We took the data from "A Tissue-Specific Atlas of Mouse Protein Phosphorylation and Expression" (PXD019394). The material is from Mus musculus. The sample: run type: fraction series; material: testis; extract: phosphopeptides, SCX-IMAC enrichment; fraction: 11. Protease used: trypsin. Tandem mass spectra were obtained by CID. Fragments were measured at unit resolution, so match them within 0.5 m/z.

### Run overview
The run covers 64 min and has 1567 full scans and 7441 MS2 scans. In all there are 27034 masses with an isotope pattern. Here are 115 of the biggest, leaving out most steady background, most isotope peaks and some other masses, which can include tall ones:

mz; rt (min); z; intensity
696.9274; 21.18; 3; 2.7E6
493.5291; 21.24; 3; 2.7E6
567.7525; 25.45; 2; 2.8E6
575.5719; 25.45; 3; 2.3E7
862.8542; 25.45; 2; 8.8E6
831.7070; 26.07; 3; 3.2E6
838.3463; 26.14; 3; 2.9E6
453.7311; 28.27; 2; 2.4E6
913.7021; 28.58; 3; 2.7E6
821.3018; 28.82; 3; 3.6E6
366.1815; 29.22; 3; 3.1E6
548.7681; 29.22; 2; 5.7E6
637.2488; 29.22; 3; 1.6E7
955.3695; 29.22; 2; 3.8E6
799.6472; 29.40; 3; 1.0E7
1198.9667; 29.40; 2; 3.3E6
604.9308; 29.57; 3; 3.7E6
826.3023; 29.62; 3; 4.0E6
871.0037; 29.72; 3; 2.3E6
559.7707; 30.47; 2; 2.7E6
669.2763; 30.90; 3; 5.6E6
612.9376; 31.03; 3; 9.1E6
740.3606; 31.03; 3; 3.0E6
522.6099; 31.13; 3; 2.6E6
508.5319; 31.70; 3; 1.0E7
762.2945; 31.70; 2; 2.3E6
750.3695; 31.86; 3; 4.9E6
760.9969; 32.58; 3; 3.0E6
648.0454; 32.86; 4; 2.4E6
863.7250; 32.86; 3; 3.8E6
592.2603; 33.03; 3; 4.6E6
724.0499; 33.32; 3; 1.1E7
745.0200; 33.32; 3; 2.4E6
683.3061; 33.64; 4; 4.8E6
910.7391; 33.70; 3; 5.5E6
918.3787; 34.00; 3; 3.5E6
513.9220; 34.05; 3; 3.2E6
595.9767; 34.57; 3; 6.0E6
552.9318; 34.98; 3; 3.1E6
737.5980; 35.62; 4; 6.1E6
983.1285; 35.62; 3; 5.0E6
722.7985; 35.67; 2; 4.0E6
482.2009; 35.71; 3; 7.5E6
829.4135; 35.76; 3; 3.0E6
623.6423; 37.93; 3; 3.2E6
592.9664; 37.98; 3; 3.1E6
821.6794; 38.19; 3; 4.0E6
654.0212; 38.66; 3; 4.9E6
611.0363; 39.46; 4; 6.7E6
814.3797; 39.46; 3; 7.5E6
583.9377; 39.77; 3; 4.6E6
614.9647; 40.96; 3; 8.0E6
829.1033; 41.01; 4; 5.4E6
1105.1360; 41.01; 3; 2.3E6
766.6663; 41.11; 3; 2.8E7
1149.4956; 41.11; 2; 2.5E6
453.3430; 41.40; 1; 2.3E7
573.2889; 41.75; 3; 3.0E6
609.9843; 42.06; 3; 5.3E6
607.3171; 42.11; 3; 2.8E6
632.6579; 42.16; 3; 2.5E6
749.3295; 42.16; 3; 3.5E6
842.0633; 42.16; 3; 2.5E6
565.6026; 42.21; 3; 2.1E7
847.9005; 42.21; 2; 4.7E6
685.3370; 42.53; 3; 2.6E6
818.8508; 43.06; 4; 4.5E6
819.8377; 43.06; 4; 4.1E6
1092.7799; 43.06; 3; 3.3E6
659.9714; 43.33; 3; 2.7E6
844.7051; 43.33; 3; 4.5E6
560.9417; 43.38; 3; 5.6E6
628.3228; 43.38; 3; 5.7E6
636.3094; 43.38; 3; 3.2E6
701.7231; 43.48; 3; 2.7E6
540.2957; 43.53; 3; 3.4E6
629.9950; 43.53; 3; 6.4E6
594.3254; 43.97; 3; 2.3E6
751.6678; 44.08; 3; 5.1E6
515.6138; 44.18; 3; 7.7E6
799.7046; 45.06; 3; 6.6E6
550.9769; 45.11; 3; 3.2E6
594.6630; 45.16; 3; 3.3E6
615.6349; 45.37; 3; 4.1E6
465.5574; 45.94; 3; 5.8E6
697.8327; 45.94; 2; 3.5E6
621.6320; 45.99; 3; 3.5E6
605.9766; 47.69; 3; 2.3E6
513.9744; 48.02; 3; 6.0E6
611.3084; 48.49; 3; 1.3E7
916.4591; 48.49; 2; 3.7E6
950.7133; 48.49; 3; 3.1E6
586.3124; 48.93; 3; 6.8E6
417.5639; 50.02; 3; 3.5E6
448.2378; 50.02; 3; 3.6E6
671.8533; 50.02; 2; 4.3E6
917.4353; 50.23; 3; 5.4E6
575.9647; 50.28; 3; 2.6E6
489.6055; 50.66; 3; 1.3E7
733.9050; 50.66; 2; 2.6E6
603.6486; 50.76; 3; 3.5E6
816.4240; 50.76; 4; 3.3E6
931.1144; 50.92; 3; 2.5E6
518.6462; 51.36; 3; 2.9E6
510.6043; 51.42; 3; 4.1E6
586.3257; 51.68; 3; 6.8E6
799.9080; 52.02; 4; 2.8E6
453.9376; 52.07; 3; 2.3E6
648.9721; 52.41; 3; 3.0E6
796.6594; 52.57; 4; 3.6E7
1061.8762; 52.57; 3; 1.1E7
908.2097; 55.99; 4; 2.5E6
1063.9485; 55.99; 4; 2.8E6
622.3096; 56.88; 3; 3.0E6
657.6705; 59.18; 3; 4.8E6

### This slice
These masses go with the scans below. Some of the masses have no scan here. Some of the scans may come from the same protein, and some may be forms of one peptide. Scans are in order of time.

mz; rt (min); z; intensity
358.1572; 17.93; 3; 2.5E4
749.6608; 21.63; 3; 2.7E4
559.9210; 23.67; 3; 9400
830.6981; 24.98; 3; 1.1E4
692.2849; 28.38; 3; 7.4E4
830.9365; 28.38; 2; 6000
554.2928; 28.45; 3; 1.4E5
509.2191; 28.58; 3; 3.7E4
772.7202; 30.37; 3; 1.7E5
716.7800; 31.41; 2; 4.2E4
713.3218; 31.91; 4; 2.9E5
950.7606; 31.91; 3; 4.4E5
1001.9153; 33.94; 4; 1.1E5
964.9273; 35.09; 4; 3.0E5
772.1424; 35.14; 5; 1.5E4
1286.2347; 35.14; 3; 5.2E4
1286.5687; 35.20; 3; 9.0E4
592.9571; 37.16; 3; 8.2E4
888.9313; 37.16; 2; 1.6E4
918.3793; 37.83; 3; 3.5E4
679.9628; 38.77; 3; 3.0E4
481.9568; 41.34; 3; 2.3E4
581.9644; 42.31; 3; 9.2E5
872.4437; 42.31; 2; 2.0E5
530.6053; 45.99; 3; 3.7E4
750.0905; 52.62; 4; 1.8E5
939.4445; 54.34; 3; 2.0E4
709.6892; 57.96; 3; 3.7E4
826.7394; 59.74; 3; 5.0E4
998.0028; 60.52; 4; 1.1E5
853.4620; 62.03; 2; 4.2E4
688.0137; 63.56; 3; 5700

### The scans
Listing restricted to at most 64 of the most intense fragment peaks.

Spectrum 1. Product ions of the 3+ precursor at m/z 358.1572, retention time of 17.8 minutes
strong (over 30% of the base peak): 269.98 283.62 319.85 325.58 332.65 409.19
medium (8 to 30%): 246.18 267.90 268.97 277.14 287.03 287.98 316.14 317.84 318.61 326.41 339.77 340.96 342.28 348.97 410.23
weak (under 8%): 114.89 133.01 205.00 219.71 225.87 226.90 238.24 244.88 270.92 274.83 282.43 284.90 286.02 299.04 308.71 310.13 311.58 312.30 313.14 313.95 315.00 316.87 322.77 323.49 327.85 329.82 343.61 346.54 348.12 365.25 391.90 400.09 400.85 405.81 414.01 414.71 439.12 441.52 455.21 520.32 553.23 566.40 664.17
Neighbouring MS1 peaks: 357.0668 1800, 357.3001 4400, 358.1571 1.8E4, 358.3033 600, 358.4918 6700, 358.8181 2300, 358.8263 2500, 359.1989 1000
Fragment matches:
246.18 y2
409.19 y3
317.84 y5^2
319.85 y7^3
439.12 b3
664.17 b5
332.65 b5^2
219.71 b4-98^2
283.62 b5-98^2
365.25 b6-98^2
400.85 b7-98^2
268.97 b4^2 or y4^2
325.58 p-98^3
410.23 y3+i
Peptide: DRS[Phospho]PQYAR
How sure: high, 95%
From: BC022960 protein (Gm15246, Q8R1X0)

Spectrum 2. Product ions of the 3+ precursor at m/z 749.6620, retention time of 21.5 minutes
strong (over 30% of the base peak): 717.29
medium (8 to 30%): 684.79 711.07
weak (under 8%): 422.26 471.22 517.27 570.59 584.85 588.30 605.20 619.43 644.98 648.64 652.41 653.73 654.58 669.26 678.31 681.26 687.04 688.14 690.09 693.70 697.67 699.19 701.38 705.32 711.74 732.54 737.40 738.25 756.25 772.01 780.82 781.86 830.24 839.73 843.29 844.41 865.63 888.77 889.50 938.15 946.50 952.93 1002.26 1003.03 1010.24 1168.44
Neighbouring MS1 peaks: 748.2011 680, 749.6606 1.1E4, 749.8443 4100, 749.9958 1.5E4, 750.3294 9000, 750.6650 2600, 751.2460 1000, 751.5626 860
Fragment matches:
517.27 y5
843.29 y9
422.26 y9^2
570.59 b11-98^2
653.73 b12-98^2
711.07 y20-17^3 or y20-18^3
717.29 p-98^3
844.41 y9+i
Peptide: VKQDSES[Phospho]PKSAS[Phospho]PSAAGGQQK
How sure: moderate, 75%
Other possibilities: VKQDSES[Phospho]PKS[Phospho]ASPSAAGGQQK, very low, 10%; VKQDSESPKS[Phospho]AS[Phospho]PSAAGGQQK, very low, 5%
Positional isomers that this scan does not fully resolve.
From: Zinc finger protein 800 (Znf800, Q0VEE6)

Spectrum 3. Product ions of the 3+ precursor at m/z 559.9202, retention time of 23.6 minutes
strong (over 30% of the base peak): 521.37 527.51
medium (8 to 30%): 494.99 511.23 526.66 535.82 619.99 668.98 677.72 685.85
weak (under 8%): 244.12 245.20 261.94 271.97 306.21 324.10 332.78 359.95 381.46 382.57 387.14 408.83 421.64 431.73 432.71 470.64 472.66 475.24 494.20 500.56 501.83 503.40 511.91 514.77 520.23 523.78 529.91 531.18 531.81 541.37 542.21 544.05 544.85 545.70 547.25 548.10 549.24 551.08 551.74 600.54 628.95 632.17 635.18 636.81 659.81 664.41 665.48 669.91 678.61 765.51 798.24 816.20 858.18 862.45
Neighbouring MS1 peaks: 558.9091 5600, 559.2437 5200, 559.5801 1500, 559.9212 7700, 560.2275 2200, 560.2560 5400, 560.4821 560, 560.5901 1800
Fragment matches:
244.12 y2
664.41 y5
862.45 y7
431.73 y7^2
523.78 y9^2
677.72 y13^2
324.10 b2
632.17 b6
816.20 b8
511.23 b14^3
359.95 b8-98^2
668.98 b13-98^2 or y13-18^2
527.51 p-98^3
Peptide: RS[Phospho]PGPGPSPTPRS[Phospho]PK
How sure: high, 95%
Other possibilities: RS[Phospho]PGPGPSPT[Phospho]PRSPK, very low, 5%
Positional isomers that this scan does not fully resolve.
From: Calmodulin-regulated spectrin-associated protein 3 (Camsap3, Q80VC9)

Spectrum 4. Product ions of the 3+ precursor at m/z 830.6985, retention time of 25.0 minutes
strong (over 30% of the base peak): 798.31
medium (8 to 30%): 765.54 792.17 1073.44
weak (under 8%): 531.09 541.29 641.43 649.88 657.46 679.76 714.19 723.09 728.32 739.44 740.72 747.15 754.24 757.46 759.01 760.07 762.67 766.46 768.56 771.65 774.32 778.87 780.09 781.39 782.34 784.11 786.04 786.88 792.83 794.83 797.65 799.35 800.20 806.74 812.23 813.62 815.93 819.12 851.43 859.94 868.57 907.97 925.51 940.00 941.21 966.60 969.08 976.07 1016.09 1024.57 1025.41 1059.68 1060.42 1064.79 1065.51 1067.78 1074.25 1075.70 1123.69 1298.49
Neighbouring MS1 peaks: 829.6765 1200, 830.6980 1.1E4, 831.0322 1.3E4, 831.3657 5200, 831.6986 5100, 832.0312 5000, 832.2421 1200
Fragment matches:
925.51 y18^2
1073.44 y21^2
792.83 y17-98^2
1024.57 y21-98^2
781.39 b8-98
798.31 p-98^3
782.34 b8-98+i
Peptide: SEKPAQS[Phospho]ASS[Phospho]PEATSGSAGPVEKK
How sure: low, 50%
Other possibilities: SEKPAQSAS[Phospho]S[Phospho]PEATSGSAGPVEKK, very low, 30%; SEKPAQS[Phospho]AS[Phospho]SPEATSGSAGPVEKK, very low, 5%
Positional isomers that this scan does not fully resolve.
From: Histone-lysine N-methyltransferase NSD3 (Nsd3, Q6P2L6)

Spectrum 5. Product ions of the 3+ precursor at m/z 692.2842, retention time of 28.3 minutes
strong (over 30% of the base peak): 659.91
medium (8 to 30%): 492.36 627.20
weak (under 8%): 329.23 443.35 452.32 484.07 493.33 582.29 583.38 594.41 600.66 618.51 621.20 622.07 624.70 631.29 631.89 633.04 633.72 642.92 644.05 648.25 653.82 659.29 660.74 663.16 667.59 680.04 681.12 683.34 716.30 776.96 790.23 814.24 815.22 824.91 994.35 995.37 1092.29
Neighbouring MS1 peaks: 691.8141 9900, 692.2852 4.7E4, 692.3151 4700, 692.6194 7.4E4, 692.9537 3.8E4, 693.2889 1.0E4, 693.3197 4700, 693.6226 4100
Fragment matches:
492.36 y8^2
631.29 y10^2
814.24 b7
443.35 y8-98^2
582.29 y10-98^2
716.30 b7-98
994.35 b9-98
824.91 b14-98^2
659.91 p-98^3
815.22 b7+i
995.37 b9-98+i
Peptide: GFS[Phospho]GQRTPT[Phospho]PPRHS[Phospho]PGR
How sure: low, 45%
Other possibilities: GFSGQRT[Phospho]PT[Phospho]PPRHS[Phospho]PGR, low, 45%
Positional isomers that this scan does not fully resolve.
From: Rootletin (Crocc, Q8CJ40)

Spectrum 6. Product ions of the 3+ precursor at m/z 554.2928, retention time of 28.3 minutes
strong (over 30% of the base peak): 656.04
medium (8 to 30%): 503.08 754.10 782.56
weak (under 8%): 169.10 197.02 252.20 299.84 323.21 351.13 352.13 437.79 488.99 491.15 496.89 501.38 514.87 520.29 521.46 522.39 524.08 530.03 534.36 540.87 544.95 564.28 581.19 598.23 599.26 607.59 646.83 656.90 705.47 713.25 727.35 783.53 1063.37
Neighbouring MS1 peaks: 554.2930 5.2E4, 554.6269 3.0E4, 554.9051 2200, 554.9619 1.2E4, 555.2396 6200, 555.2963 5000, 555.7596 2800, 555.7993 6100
Fragment matches:
299.84 y5^2
520.29 y9^2
656.04 y12^2
437.79 y12^3
705.47 y13^2
754.10 y14^2
503.08 y14^3
782.56 y15^2
351.13 b4
646.83 y12-18^2
323.21 a4
352.13 b4+i
Peptide: PGPVPSSPSQEPPTKR
How sure: very high, 99%
From: UBX domain-containing protein 1 (Ubxn1, Q922Y1)

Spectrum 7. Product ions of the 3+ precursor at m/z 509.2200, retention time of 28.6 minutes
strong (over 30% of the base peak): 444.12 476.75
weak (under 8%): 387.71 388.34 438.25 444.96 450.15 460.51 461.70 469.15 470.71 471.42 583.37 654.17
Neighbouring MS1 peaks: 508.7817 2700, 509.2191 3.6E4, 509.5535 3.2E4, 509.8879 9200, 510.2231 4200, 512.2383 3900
Fragment matches:
387.71 y7^2
438.25 b3
654.17 b5-98
476.75 p-98^3
Peptide: RNS[Phospho]S[Phospho]FSVKPSEK
How sure: low, 55%
Other possibilities: RNS[Phospho]SFS[Phospho]VKPSEK, very low, 10%; RNS[Phospho]SFSVKPS[Phospho]EK, very low, 5%; RNSS[Phospho]FS[Phospho]VKPSEK, very low, 5%
Positional isomers that this scan does not fully resolve.
From: DENN domain containing 4A (Dennd4a, E9Q8V6), if the peptide is right

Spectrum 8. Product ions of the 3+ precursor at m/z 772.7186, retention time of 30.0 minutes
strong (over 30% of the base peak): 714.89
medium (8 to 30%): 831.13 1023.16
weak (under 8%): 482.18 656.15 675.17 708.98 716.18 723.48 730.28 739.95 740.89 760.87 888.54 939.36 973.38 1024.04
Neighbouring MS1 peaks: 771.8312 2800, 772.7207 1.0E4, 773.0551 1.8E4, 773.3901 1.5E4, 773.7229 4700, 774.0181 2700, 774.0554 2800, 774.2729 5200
Fragment matches:
831.13 y16^2
888.54 y17^2
939.36 y18^2
1023.16 y20^2
714.89 y21^3
Peptide: SSPPATDPGPVPSSPSQEPPTKR
How sure: low, 60%
From: UBX domain-containing protein 1 (Ubxn1, Q922Y1), if the peptide is right

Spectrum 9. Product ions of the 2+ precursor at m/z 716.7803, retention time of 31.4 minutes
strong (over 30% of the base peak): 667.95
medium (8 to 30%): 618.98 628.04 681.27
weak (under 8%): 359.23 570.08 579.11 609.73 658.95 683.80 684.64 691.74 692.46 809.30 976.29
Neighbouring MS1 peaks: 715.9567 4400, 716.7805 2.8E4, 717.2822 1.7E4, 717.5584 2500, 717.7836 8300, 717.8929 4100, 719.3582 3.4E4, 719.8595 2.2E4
Fragment matches:
359.23 y3
809.30 b6-98
976.29 b7-98
667.95 p-98^2
Peptide: RRS[Phospho]FS[Phospho]IS[Phospho]PSR
How sure: low, 55%
From: Protein SON (Son, Q9QX47), if the peptide is right

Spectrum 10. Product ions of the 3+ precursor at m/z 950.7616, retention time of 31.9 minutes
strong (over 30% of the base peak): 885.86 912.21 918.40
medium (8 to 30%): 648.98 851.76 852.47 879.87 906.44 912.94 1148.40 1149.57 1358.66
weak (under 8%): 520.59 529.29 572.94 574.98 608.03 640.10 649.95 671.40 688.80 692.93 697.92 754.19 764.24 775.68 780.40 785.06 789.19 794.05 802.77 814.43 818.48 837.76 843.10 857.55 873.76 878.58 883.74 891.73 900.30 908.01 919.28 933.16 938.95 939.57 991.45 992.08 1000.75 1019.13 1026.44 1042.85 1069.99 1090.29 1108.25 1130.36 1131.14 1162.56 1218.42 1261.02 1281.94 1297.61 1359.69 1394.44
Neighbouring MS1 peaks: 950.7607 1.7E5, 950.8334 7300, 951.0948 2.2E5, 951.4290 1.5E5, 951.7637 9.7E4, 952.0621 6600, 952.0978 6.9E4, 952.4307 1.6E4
Fragment matches:
764.24 y7
1148.40 y11
1358.66 y13
1019.13 y18^2
1162.56 y21^2
814.43 b7
572.94 b10^2
900.30 b15^2
697.92 b12-98^2
802.77 b14-98^2
851.76 b14^2 or b15-98^2
918.40 p-98^3
1149.57 y11+i
1359.69 y13+i
Peptide: LREQGTESRSS[Phospho]T[Phospho]PLPTVSSSAENTR
How sure: very low, 30%
Other possibilities: LREQGTESRS[Phospho]ST[Phospho]PLPTVSSSAENTR, very low, 25%; LREQGTES[Phospho]RSST[Phospho]PLPTVSSSAENTR, very low, 10%; LREQGTESRS[Phospho]S[Phospho]TPLPTVSSSAENTR, very low, 10%
Positional isomers that this scan does not fully resolve.
From: Lamina-associated polypeptide 2, isoforms beta/delta/epsilon/gamma (Tmpo, Q61029), if the peptide is right

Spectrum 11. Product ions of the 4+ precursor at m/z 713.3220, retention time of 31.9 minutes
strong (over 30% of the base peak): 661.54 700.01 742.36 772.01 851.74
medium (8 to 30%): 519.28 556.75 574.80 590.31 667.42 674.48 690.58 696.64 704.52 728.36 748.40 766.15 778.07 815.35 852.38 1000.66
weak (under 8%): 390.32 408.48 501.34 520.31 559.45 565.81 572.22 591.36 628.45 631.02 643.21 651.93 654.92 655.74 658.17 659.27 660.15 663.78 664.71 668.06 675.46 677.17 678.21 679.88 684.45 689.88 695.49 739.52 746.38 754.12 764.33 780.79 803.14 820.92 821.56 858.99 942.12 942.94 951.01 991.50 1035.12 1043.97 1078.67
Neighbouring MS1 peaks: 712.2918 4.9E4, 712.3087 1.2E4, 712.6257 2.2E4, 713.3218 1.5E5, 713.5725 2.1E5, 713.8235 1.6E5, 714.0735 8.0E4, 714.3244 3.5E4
Fragment matches:
390.32 y3
519.28 y4
590.31 y5
764.33 y7
574.80 y11^2
1000.66 b17^2
778.07 b21^3
803.14 b14-98^2
667.42 b6-18 or b17^3
696.64 b18^3 or b11^2
851.74 b14^2 or b15-98^2
591.36 y5+i
Peptide: LREQGTES[Phospho]RS[Phospho]STPLPTVSSSAENTR
How sure: very low, 20%
Other possibilities: LREQGTES[Phospho]RSST[Phospho]PLPTVSSSAENTR, very low, 20%; LREQGTES[Phospho]RSS[Phospho]TPLPTVSSSAENTR, very low, 20%; LREQGTESRS[Phospho]ST[Phospho]PLPTVSSSAENTR, very low, 10%
Positional isomers that this scan does not fully resolve.
From: Lamina-associated polypeptide 2, isoforms beta/delta/epsilon/gamma (Tmpo, Q61029), if the peptide is right

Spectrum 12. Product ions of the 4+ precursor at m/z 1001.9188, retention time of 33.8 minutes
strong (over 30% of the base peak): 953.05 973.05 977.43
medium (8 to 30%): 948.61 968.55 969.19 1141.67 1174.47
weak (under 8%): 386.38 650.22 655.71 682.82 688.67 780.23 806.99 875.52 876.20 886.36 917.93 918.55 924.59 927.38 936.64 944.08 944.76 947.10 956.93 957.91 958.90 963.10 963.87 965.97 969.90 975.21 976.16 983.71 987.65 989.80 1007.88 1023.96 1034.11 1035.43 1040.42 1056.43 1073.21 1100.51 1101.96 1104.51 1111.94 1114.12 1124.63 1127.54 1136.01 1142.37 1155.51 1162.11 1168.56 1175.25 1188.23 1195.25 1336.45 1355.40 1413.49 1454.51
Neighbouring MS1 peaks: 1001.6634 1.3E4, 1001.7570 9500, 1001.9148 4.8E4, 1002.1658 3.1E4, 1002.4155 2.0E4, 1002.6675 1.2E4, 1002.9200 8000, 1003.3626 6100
Fragment matches: -
Peptide: no reliable match

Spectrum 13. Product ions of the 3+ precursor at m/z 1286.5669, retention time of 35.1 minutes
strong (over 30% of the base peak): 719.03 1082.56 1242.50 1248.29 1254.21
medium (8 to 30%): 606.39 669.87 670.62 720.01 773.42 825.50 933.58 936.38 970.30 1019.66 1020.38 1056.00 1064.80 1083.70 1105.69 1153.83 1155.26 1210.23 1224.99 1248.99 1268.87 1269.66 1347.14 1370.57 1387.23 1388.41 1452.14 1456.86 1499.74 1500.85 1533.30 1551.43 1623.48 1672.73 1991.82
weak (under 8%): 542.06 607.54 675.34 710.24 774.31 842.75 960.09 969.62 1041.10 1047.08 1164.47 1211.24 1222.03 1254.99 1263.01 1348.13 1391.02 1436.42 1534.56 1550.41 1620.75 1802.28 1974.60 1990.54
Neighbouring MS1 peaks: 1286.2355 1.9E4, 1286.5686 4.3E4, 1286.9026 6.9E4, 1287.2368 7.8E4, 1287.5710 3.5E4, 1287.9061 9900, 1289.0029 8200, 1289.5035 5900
Fragment matches:
606.39 y5
773.42 y6
1082.56 y9
542.06 y9^2
670.62 y11^2
719.03 y12^2
825.50 y14^2
933.58 y16^2
1019.66 y18^2
1105.69 y20^2
1153.83 y21^2
1347.14 y24^2
1391.02 y25^2
1499.74 y27^2
1164.47 b11
1550.41 b14
1991.82 b19
1388.41 b26^2
675.34 y6-98
669.87 y12-98^2
960.09 y17-18^2
607.54 y5+i
774.31 y6+i
1083.70 y9+i
Peptide: EGTNLSQESMSEEQPTATASENVPEQPPDS[Phospho]PPHKK at M+1
How sure: moderate, 75%
Other possibilities: EGTN[Deamidated]LSQESMSEEQPTATASENVPEQPPDS[Phospho]PPHKK, very low, 10%
Either deamidation, or the instrument picked a heavier isotope.
From: PWWP domain-containing DNA repair factor 3B (Pwwp3b, Q4VA55)

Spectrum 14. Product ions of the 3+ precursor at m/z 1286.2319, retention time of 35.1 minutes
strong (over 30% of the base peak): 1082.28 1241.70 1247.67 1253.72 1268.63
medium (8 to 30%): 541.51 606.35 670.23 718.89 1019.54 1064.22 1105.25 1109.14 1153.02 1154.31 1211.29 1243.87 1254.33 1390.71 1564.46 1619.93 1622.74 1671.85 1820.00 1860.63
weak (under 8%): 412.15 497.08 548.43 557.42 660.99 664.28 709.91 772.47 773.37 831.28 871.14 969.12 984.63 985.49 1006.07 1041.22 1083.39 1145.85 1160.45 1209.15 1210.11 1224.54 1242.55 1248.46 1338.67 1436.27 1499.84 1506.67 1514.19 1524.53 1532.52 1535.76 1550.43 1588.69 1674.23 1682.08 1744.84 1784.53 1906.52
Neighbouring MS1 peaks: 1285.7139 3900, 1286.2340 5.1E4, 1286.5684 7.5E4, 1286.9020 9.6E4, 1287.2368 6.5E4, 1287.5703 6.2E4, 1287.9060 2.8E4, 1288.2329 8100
Fragment matches:
412.15 y3
606.35 y5
773.37 y6
1082.28 y9
718.89 y12^2
1535.76 y13
969.12 y17^2
1019.54 y18^2
1154.31 y21^2
1390.71 y25^2
1499.84 y27^2
1564.46 y28^2
1671.85 y30^2
1550.43 b14
1820.00 b17
1211.29 b23^2
984.63 y9-98
1241.70 y11-98
1338.67 y12-98
1006.07 y19-98^2
1209.15 y22-18^2
1622.74 y30-98^2
1532.52 b14-18
1674.23 b32-98^2
670.23 y11^2 or y12-98^2
1105.25 y21-98^2 or y20^2
1109.14 y30-18^3 or y30-17^3
1253.72 p-98^3
1083.39 y9+i
1242.55 y11-98+i
Peptide: EGTNLSQESMSEEQPTATASENVPEQPPDS[Phospho]PPHKK
How sure: very high, 99%
From: PWWP domain-containing DNA repair factor 3B (Pwwp3b, Q4VA55)

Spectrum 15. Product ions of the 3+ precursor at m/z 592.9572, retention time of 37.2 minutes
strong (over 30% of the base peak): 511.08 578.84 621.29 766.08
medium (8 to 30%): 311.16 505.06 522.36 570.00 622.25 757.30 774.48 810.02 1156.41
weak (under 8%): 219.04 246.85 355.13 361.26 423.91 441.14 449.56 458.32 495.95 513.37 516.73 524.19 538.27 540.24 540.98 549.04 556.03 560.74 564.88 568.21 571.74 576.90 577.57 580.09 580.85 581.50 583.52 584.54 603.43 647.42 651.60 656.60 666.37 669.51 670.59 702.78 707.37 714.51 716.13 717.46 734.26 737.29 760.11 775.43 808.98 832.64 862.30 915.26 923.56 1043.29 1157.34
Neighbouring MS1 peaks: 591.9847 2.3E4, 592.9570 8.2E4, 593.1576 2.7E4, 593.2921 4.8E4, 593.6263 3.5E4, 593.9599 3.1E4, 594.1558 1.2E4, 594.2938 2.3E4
Fragment matches:
524.19 y4
621.29 y5
311.16 y5^2
734.26 y6
862.30 y7
717.46 y12^2
766.08 y13^2
511.08 y13^3
246.85 b2
915.26 b8
458.32 b8^2
1043.29 b9
522.36 b9^2
1156.41 b10
578.84 b10^2
737.29 b13^2
505.06 y13-18^3
570.00 b10-18^2
219.04 a2
757.30 y13-17^2 or y13-18^2
622.25 y5+i
1157.34 b10+i
Peptide: DMPTNKVEQIPYGER
How sure: very high, 99%
From: YLP motif-containing protein 1 (Ylpm1, D3YWX2)

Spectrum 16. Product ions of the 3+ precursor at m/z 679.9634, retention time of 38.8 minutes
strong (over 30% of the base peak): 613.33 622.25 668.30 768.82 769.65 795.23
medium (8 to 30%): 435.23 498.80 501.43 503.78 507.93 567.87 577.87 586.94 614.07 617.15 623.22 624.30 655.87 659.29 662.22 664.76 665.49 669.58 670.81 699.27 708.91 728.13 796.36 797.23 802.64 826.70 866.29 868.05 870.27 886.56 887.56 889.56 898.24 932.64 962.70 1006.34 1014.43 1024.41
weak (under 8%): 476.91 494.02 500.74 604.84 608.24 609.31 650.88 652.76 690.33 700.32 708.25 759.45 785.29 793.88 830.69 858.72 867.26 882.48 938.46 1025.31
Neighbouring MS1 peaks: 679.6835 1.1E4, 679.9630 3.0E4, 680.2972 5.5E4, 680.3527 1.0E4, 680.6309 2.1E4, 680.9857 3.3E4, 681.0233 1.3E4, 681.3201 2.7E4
Fragment matches:
435.23 y3
623.22 y5
795.23 y7
866.29 y8
1024.41 y10
1014.43 b8
507.93 b8^2
586.94 b10^2
622.25 b11^2
708.25 b13^2
802.64 b15^2
868.05 b16^2
932.64 b17^2
662.22 y6-18
577.87 b10-18^2
613.33 b11-18^2
670.81 b12-18^2
624.30 y5+i
796.36 y7+i
867.26 y8+i
1025.31 y10+i
Peptide: LEDDRAWQGTADGGMMER
How sure: very high, 99%
From: Scaffold attachment factor B1 (Safb, D3YXK2)

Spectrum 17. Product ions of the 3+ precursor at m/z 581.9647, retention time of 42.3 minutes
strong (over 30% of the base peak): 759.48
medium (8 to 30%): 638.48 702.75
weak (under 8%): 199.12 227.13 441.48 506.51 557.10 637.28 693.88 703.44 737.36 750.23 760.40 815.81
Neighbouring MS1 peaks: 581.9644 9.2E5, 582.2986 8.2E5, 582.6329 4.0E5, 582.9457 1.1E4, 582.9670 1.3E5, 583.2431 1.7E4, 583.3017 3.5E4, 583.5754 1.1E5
Fragment matches:
506.51 y8^2
557.10 y9^2
638.48 y10^2
702.75 y11^2
759.48 y12^2
815.81 y13^2
227.13 b2
199.12 a2
Peptide: LLLEYTETGYEEKR
How sure: very high, 99%
From: Glutathione S-transferase Mu 6 (Gstm6, O35660)

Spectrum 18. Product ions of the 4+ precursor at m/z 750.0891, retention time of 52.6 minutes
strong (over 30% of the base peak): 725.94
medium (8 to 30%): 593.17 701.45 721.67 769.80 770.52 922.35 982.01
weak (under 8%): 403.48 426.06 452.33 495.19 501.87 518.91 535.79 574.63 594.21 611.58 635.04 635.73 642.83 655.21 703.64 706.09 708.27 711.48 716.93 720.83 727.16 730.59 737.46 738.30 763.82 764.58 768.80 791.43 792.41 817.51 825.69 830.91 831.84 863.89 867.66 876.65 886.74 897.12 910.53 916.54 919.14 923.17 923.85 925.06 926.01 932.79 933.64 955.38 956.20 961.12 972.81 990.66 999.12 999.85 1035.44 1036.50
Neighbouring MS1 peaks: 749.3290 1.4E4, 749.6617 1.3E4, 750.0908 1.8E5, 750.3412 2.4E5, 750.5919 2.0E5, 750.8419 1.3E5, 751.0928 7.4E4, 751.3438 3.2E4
Fragment matches:
791.43 y6
922.35 y7
1035.44 y8
769.80 y20^3
982.01 b17^2
593.17 b5-98 or b10^2
725.94 p-98^4
923.17 y7+i
1036.50 y8+i
Peptide: SRS[Phospho]LS[Phospho]PGRSPVSFDSEIIMMNHVYK
How sure: very low, 25%
Other possibilities: SRSLS[Phospho]PGRS[Phospho]PVSFDSEIIMMNHVYK, very low, 25%; S[Phospho]RSLS[Phospho]PGRSPVSFDSEIIMMNHVYK, very low, 25%; SRS[Phospho]LSPGRS[Phospho]PVSFDSEIIMMNHVYK, very low, 10%
Positional isomers that this scan does not fully resolve.
From: Microtubule-associated serine/threonine-protein kinase 2 (Mast2, Q60592)

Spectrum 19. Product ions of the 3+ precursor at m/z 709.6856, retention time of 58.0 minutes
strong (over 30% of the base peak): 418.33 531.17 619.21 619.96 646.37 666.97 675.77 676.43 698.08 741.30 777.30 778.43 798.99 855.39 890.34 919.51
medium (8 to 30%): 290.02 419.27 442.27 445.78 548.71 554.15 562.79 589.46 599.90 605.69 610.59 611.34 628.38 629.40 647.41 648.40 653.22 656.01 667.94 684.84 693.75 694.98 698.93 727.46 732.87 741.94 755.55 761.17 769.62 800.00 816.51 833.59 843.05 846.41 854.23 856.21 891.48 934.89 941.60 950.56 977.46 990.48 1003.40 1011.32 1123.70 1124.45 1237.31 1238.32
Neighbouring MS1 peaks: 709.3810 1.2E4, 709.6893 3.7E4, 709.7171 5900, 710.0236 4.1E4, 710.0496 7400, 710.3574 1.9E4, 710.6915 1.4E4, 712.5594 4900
Fragment matches:
290.02 y2
531.17 y4
646.37 y5
777.30 y6
890.34 y7
445.78 y7^2
1003.40 y8
950.56 y15^2
1011.32 b8
1124.45 b9
562.79 b9^2
619.21 b10^2
675.77 b11^2
741.30 b12^2
798.99 b13^2
855.39 b14^2
919.51 b15^2
666.97 b11-18^2
846.41 b14-18^2
647.41 y5+i
778.43 y6+i
891.48 y7+i
Peptide: LNSDFDRYLLLMDLQDR
How sure: very high, 99%
From: NADP-dependent malic enzyme (Me1, P06801)

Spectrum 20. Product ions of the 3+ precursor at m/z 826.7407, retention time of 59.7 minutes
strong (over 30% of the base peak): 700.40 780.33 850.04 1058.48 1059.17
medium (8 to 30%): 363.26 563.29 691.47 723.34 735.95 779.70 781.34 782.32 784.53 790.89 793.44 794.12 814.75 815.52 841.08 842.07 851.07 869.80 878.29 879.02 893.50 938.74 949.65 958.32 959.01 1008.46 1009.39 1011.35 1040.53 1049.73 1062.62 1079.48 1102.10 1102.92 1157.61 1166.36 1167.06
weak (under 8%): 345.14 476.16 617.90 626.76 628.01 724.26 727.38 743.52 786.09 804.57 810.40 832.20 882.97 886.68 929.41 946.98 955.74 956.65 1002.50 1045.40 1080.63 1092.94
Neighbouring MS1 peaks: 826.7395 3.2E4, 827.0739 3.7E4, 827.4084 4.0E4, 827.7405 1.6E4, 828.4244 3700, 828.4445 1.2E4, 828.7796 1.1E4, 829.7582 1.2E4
Fragment matches:
363.26 y3
476.16 y4
563.29 y5
723.34 y6
780.33 y7
893.50 y8
1008.46 y9
1079.48 y10
946.98 y17^2
1157.61 b10
700.40 b12^2
735.95 b13^2
793.44 b14^2
850.04 b15^2
878.29 b16^2
958.32 b17^2
1058.48 b19^2
1102.10 b20^2
691.47 b12-18^2
784.53 b14-18^2
841.08 b15-18^2
949.65 b17-18^2
1049.73 b19-18^2
724.26 y6+i
781.34 y7+i
1009.39 y9+i
1080.63 y10+i
Peptide: ESQLQSQVEKLEADLGC[Carbamidomethyl]SLSEK
How sure: very high, 99%
From: Golgin subfamily A member 4 (Golga4, Q91VW5)

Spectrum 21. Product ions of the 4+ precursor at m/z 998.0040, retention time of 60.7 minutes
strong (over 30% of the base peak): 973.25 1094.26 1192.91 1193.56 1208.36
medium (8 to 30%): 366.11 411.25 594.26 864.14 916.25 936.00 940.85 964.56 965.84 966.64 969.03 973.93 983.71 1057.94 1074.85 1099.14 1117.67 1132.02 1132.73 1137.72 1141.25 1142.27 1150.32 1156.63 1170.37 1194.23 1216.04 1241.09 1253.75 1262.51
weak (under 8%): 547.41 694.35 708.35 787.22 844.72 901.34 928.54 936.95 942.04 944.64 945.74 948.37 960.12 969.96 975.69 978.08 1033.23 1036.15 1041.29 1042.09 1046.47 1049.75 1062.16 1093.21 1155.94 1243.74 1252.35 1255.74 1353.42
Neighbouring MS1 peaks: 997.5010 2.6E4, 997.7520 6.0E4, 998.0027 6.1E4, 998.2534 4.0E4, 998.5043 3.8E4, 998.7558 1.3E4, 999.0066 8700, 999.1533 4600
Fragment matches:
411.25 y3
694.35 y6
1170.37 y32^3
1208.36 y33^3
366.11 b3
594.26 b5
1253.75 b11
1150.32 b20^2
965.84 y10-98
1117.67 y11-17
1141.25 b20-18^2
964.56 a9
1132.02 b31^3 or y31^3
973.25 p-98^4
Peptide: DIHLDLPSTNFVC[Carbamidomethyl]KDVEDSLPIKESAQAVAVALS[Phospho]PK at M+2
How sure: high, 95%
From: Protein SON (Son, Q9QX47)

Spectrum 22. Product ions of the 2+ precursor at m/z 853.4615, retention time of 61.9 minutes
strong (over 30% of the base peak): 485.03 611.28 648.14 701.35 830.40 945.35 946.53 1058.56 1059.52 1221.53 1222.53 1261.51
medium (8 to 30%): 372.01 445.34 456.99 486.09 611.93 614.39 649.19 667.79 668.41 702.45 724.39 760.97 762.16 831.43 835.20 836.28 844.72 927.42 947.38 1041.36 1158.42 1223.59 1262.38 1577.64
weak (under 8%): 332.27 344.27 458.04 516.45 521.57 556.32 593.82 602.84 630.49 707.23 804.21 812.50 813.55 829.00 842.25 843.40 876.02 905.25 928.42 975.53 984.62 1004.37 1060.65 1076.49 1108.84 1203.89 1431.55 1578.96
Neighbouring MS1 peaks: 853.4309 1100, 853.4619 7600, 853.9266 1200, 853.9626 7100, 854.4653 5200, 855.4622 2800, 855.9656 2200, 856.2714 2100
Fragment matches:
332.27 y3
445.34 y4
516.45 y5
701.35 y7
830.40 y8
945.35 y9
1058.56 y10
1221.53 y11
611.28 y11^2
667.79 y12^2
724.39 y13^2
372.01 b3
485.03 b4
648.14 b5
1076.49 b9
1261.51 b11
1431.55 b13
812.50 y8-18
927.42 y9-18
1041.36 y10-17
1577.64 y14-17
344.27 a3
456.99 a4
486.09 b4+i
649.19 b5+i
702.45 y7+i
831.43 y8+i
946.53 y9+i
1059.52 y10+i
1222.53 y11+i
1262.38 b11+i
Peptide: [Gln->pyro-Glu]-QFLLYLDEANALGKK
How sure: very high, 99%
From: General transcription factor IIH subunit 5 (Gtf2h5, Q8K2X8)

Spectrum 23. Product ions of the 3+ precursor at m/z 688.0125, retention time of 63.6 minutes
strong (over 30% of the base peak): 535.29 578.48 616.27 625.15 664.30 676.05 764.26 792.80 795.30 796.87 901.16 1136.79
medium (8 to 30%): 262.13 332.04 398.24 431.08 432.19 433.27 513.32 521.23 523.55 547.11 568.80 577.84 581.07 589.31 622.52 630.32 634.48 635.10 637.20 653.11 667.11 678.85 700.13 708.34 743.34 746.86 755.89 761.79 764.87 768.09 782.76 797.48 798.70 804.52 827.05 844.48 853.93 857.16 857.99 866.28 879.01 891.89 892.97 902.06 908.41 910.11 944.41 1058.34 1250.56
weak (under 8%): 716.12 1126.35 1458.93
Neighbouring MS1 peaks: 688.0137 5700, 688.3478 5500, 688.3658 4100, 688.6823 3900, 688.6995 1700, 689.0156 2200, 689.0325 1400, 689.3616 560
Fragment matches:
262.13 y2
535.29 y4
664.30 y5
795.30 y6
398.24 y6^2
908.41 y7
761.79 y12^2
796.87 y13^2
853.93 y14^2
910.11 y15^2
577.84 b10^2
634.48 b11^2
700.13 b12^2
764.26 b13^2
901.16 b15^2
944.41 b16^2
568.80 b10-18^2
891.89 b15-18^2
Peptide: ENLLAEKVEQLMEWSSR
How sure: very high, 99%
From: Dolichyl-diphosphooligosaccharide--protein glycosyltransferase subunit TUSC3 (Tusc3, Q8BTV1)

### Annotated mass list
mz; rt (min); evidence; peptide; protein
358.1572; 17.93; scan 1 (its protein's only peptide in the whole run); DRS[Phospho]PQYAR; BC022960 protein (Q8R1X0) (rests on one peptide)
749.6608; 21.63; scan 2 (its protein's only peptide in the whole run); VKQDSES[Phospho]PKSAS[Phospho]PSAAGGQQK (site uncertain); Znf800 (rests on one peptide)
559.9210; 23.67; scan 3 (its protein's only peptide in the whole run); RS[Phospho]PGPGPSPTPRS[Phospho]PK (site uncertain); Camsap3 (rests on one peptide)
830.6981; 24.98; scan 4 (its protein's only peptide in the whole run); SEKPAQS[Phospho]ASS[Phospho]PEATSGSAGPVEKK (site uncertain); Nsd3 (rests on one peptide)
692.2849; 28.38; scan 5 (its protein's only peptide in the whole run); GFS[Phospho]GQRTPT[Phospho]PPRHS[Phospho]PGR (site uncertain); Crocc (rests on one peptide)
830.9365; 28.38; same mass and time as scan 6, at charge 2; PGPVPSSPSQEPPTKR; Ubxn1
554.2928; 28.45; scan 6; PGPVPSSPSQEPPTKR; Ubxn1
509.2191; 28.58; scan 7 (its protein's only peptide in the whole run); RNS[Phospho]S[Phospho]FSVKPSEK (uncertain); Dennd4a, if the peptide is right (rests on one peptide)
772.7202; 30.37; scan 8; SSPPATDPGPVPSSPSQEPPTKR (uncertain); Ubxn1, if the peptide is right
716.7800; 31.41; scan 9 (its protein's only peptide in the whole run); RRS[Phospho]FS[Phospho]IS[Phospho]PSR (uncertain); Son, if the peptide is right (rests on one peptide)
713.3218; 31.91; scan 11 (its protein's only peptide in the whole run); LREQGTES[Phospho]RS[Phospho]STPLPTVSSSAENTR (only a guess); Tmpo, if the peptide is right (rests on one peptide)
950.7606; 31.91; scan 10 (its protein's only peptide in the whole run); LREQGTESRSS[Phospho]T[Phospho]PLPTVSSSAENTR (only a guess); Tmpo, if the peptide is right (rests on one peptide)
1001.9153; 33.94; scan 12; unlabelled; -
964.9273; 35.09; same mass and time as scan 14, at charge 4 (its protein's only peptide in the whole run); EGTNLSQESMSEEQPTATASENVPEQPPDS[Phospho]PPHKK; Pwwp3b (rests on one peptide)
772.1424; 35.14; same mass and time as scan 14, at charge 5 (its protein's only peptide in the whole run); EGTNLSQESMSEEQPTATASENVPEQPPDS[Phospho]PPHKK; Pwwp3b (rests on one peptide)
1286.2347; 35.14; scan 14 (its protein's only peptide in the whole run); EGTNLSQESMSEEQPTATASENVPEQPPDS[Phospho]PPHKK; Pwwp3b (rests on one peptide)
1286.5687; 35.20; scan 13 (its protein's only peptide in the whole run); EGTNLSQESMSEEQPTATASENVPEQPPDS[Phospho]PPHKK at M+1 (uncertain); Pwwp3b (rests on one peptide)
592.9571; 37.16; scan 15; DMPTNKVEQIPYGER; Ylpm1
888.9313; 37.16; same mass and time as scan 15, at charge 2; DMPTNKVEQIPYGER; Ylpm1
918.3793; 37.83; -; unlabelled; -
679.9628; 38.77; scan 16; LEDDRAWQGTADGGMMER; Safb
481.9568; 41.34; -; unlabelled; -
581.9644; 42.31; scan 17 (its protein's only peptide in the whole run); LLLEYTETGYEEKR; Gstm6 (rests on one peptide)
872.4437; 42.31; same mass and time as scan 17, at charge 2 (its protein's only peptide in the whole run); LLLEYTETGYEEKR; Gstm6 (rests on one peptide)
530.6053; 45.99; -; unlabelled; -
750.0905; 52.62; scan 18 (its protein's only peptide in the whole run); SRS[Phospho]LS[Phospho]PGRSPVSFDSEIIMMNHVYK (site uncertain); Mast2 (rests on one peptide)
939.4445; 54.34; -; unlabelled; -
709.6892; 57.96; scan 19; LNSDFDRYLLLMDLQDR; Me1
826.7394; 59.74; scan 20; ESQLQSQVEKLEADLGC[Carbamidomethyl]SLSEK; Golga4
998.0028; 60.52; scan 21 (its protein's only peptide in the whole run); DIHLDLPSTNFVC[Carbamidomethyl]KDVEDSLPIKESAQAVAVALS[Phospho]PK at M+2; Son (rests on one peptide)
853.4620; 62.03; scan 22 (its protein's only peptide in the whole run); [Gln->pyro-Glu]-QFLLYLDEANALGKK; Gtf2h5 (rests on one peptide)
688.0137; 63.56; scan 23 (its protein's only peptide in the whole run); ENLLAEKVEQLMEWSSR; Tusc3 (rests on one peptide)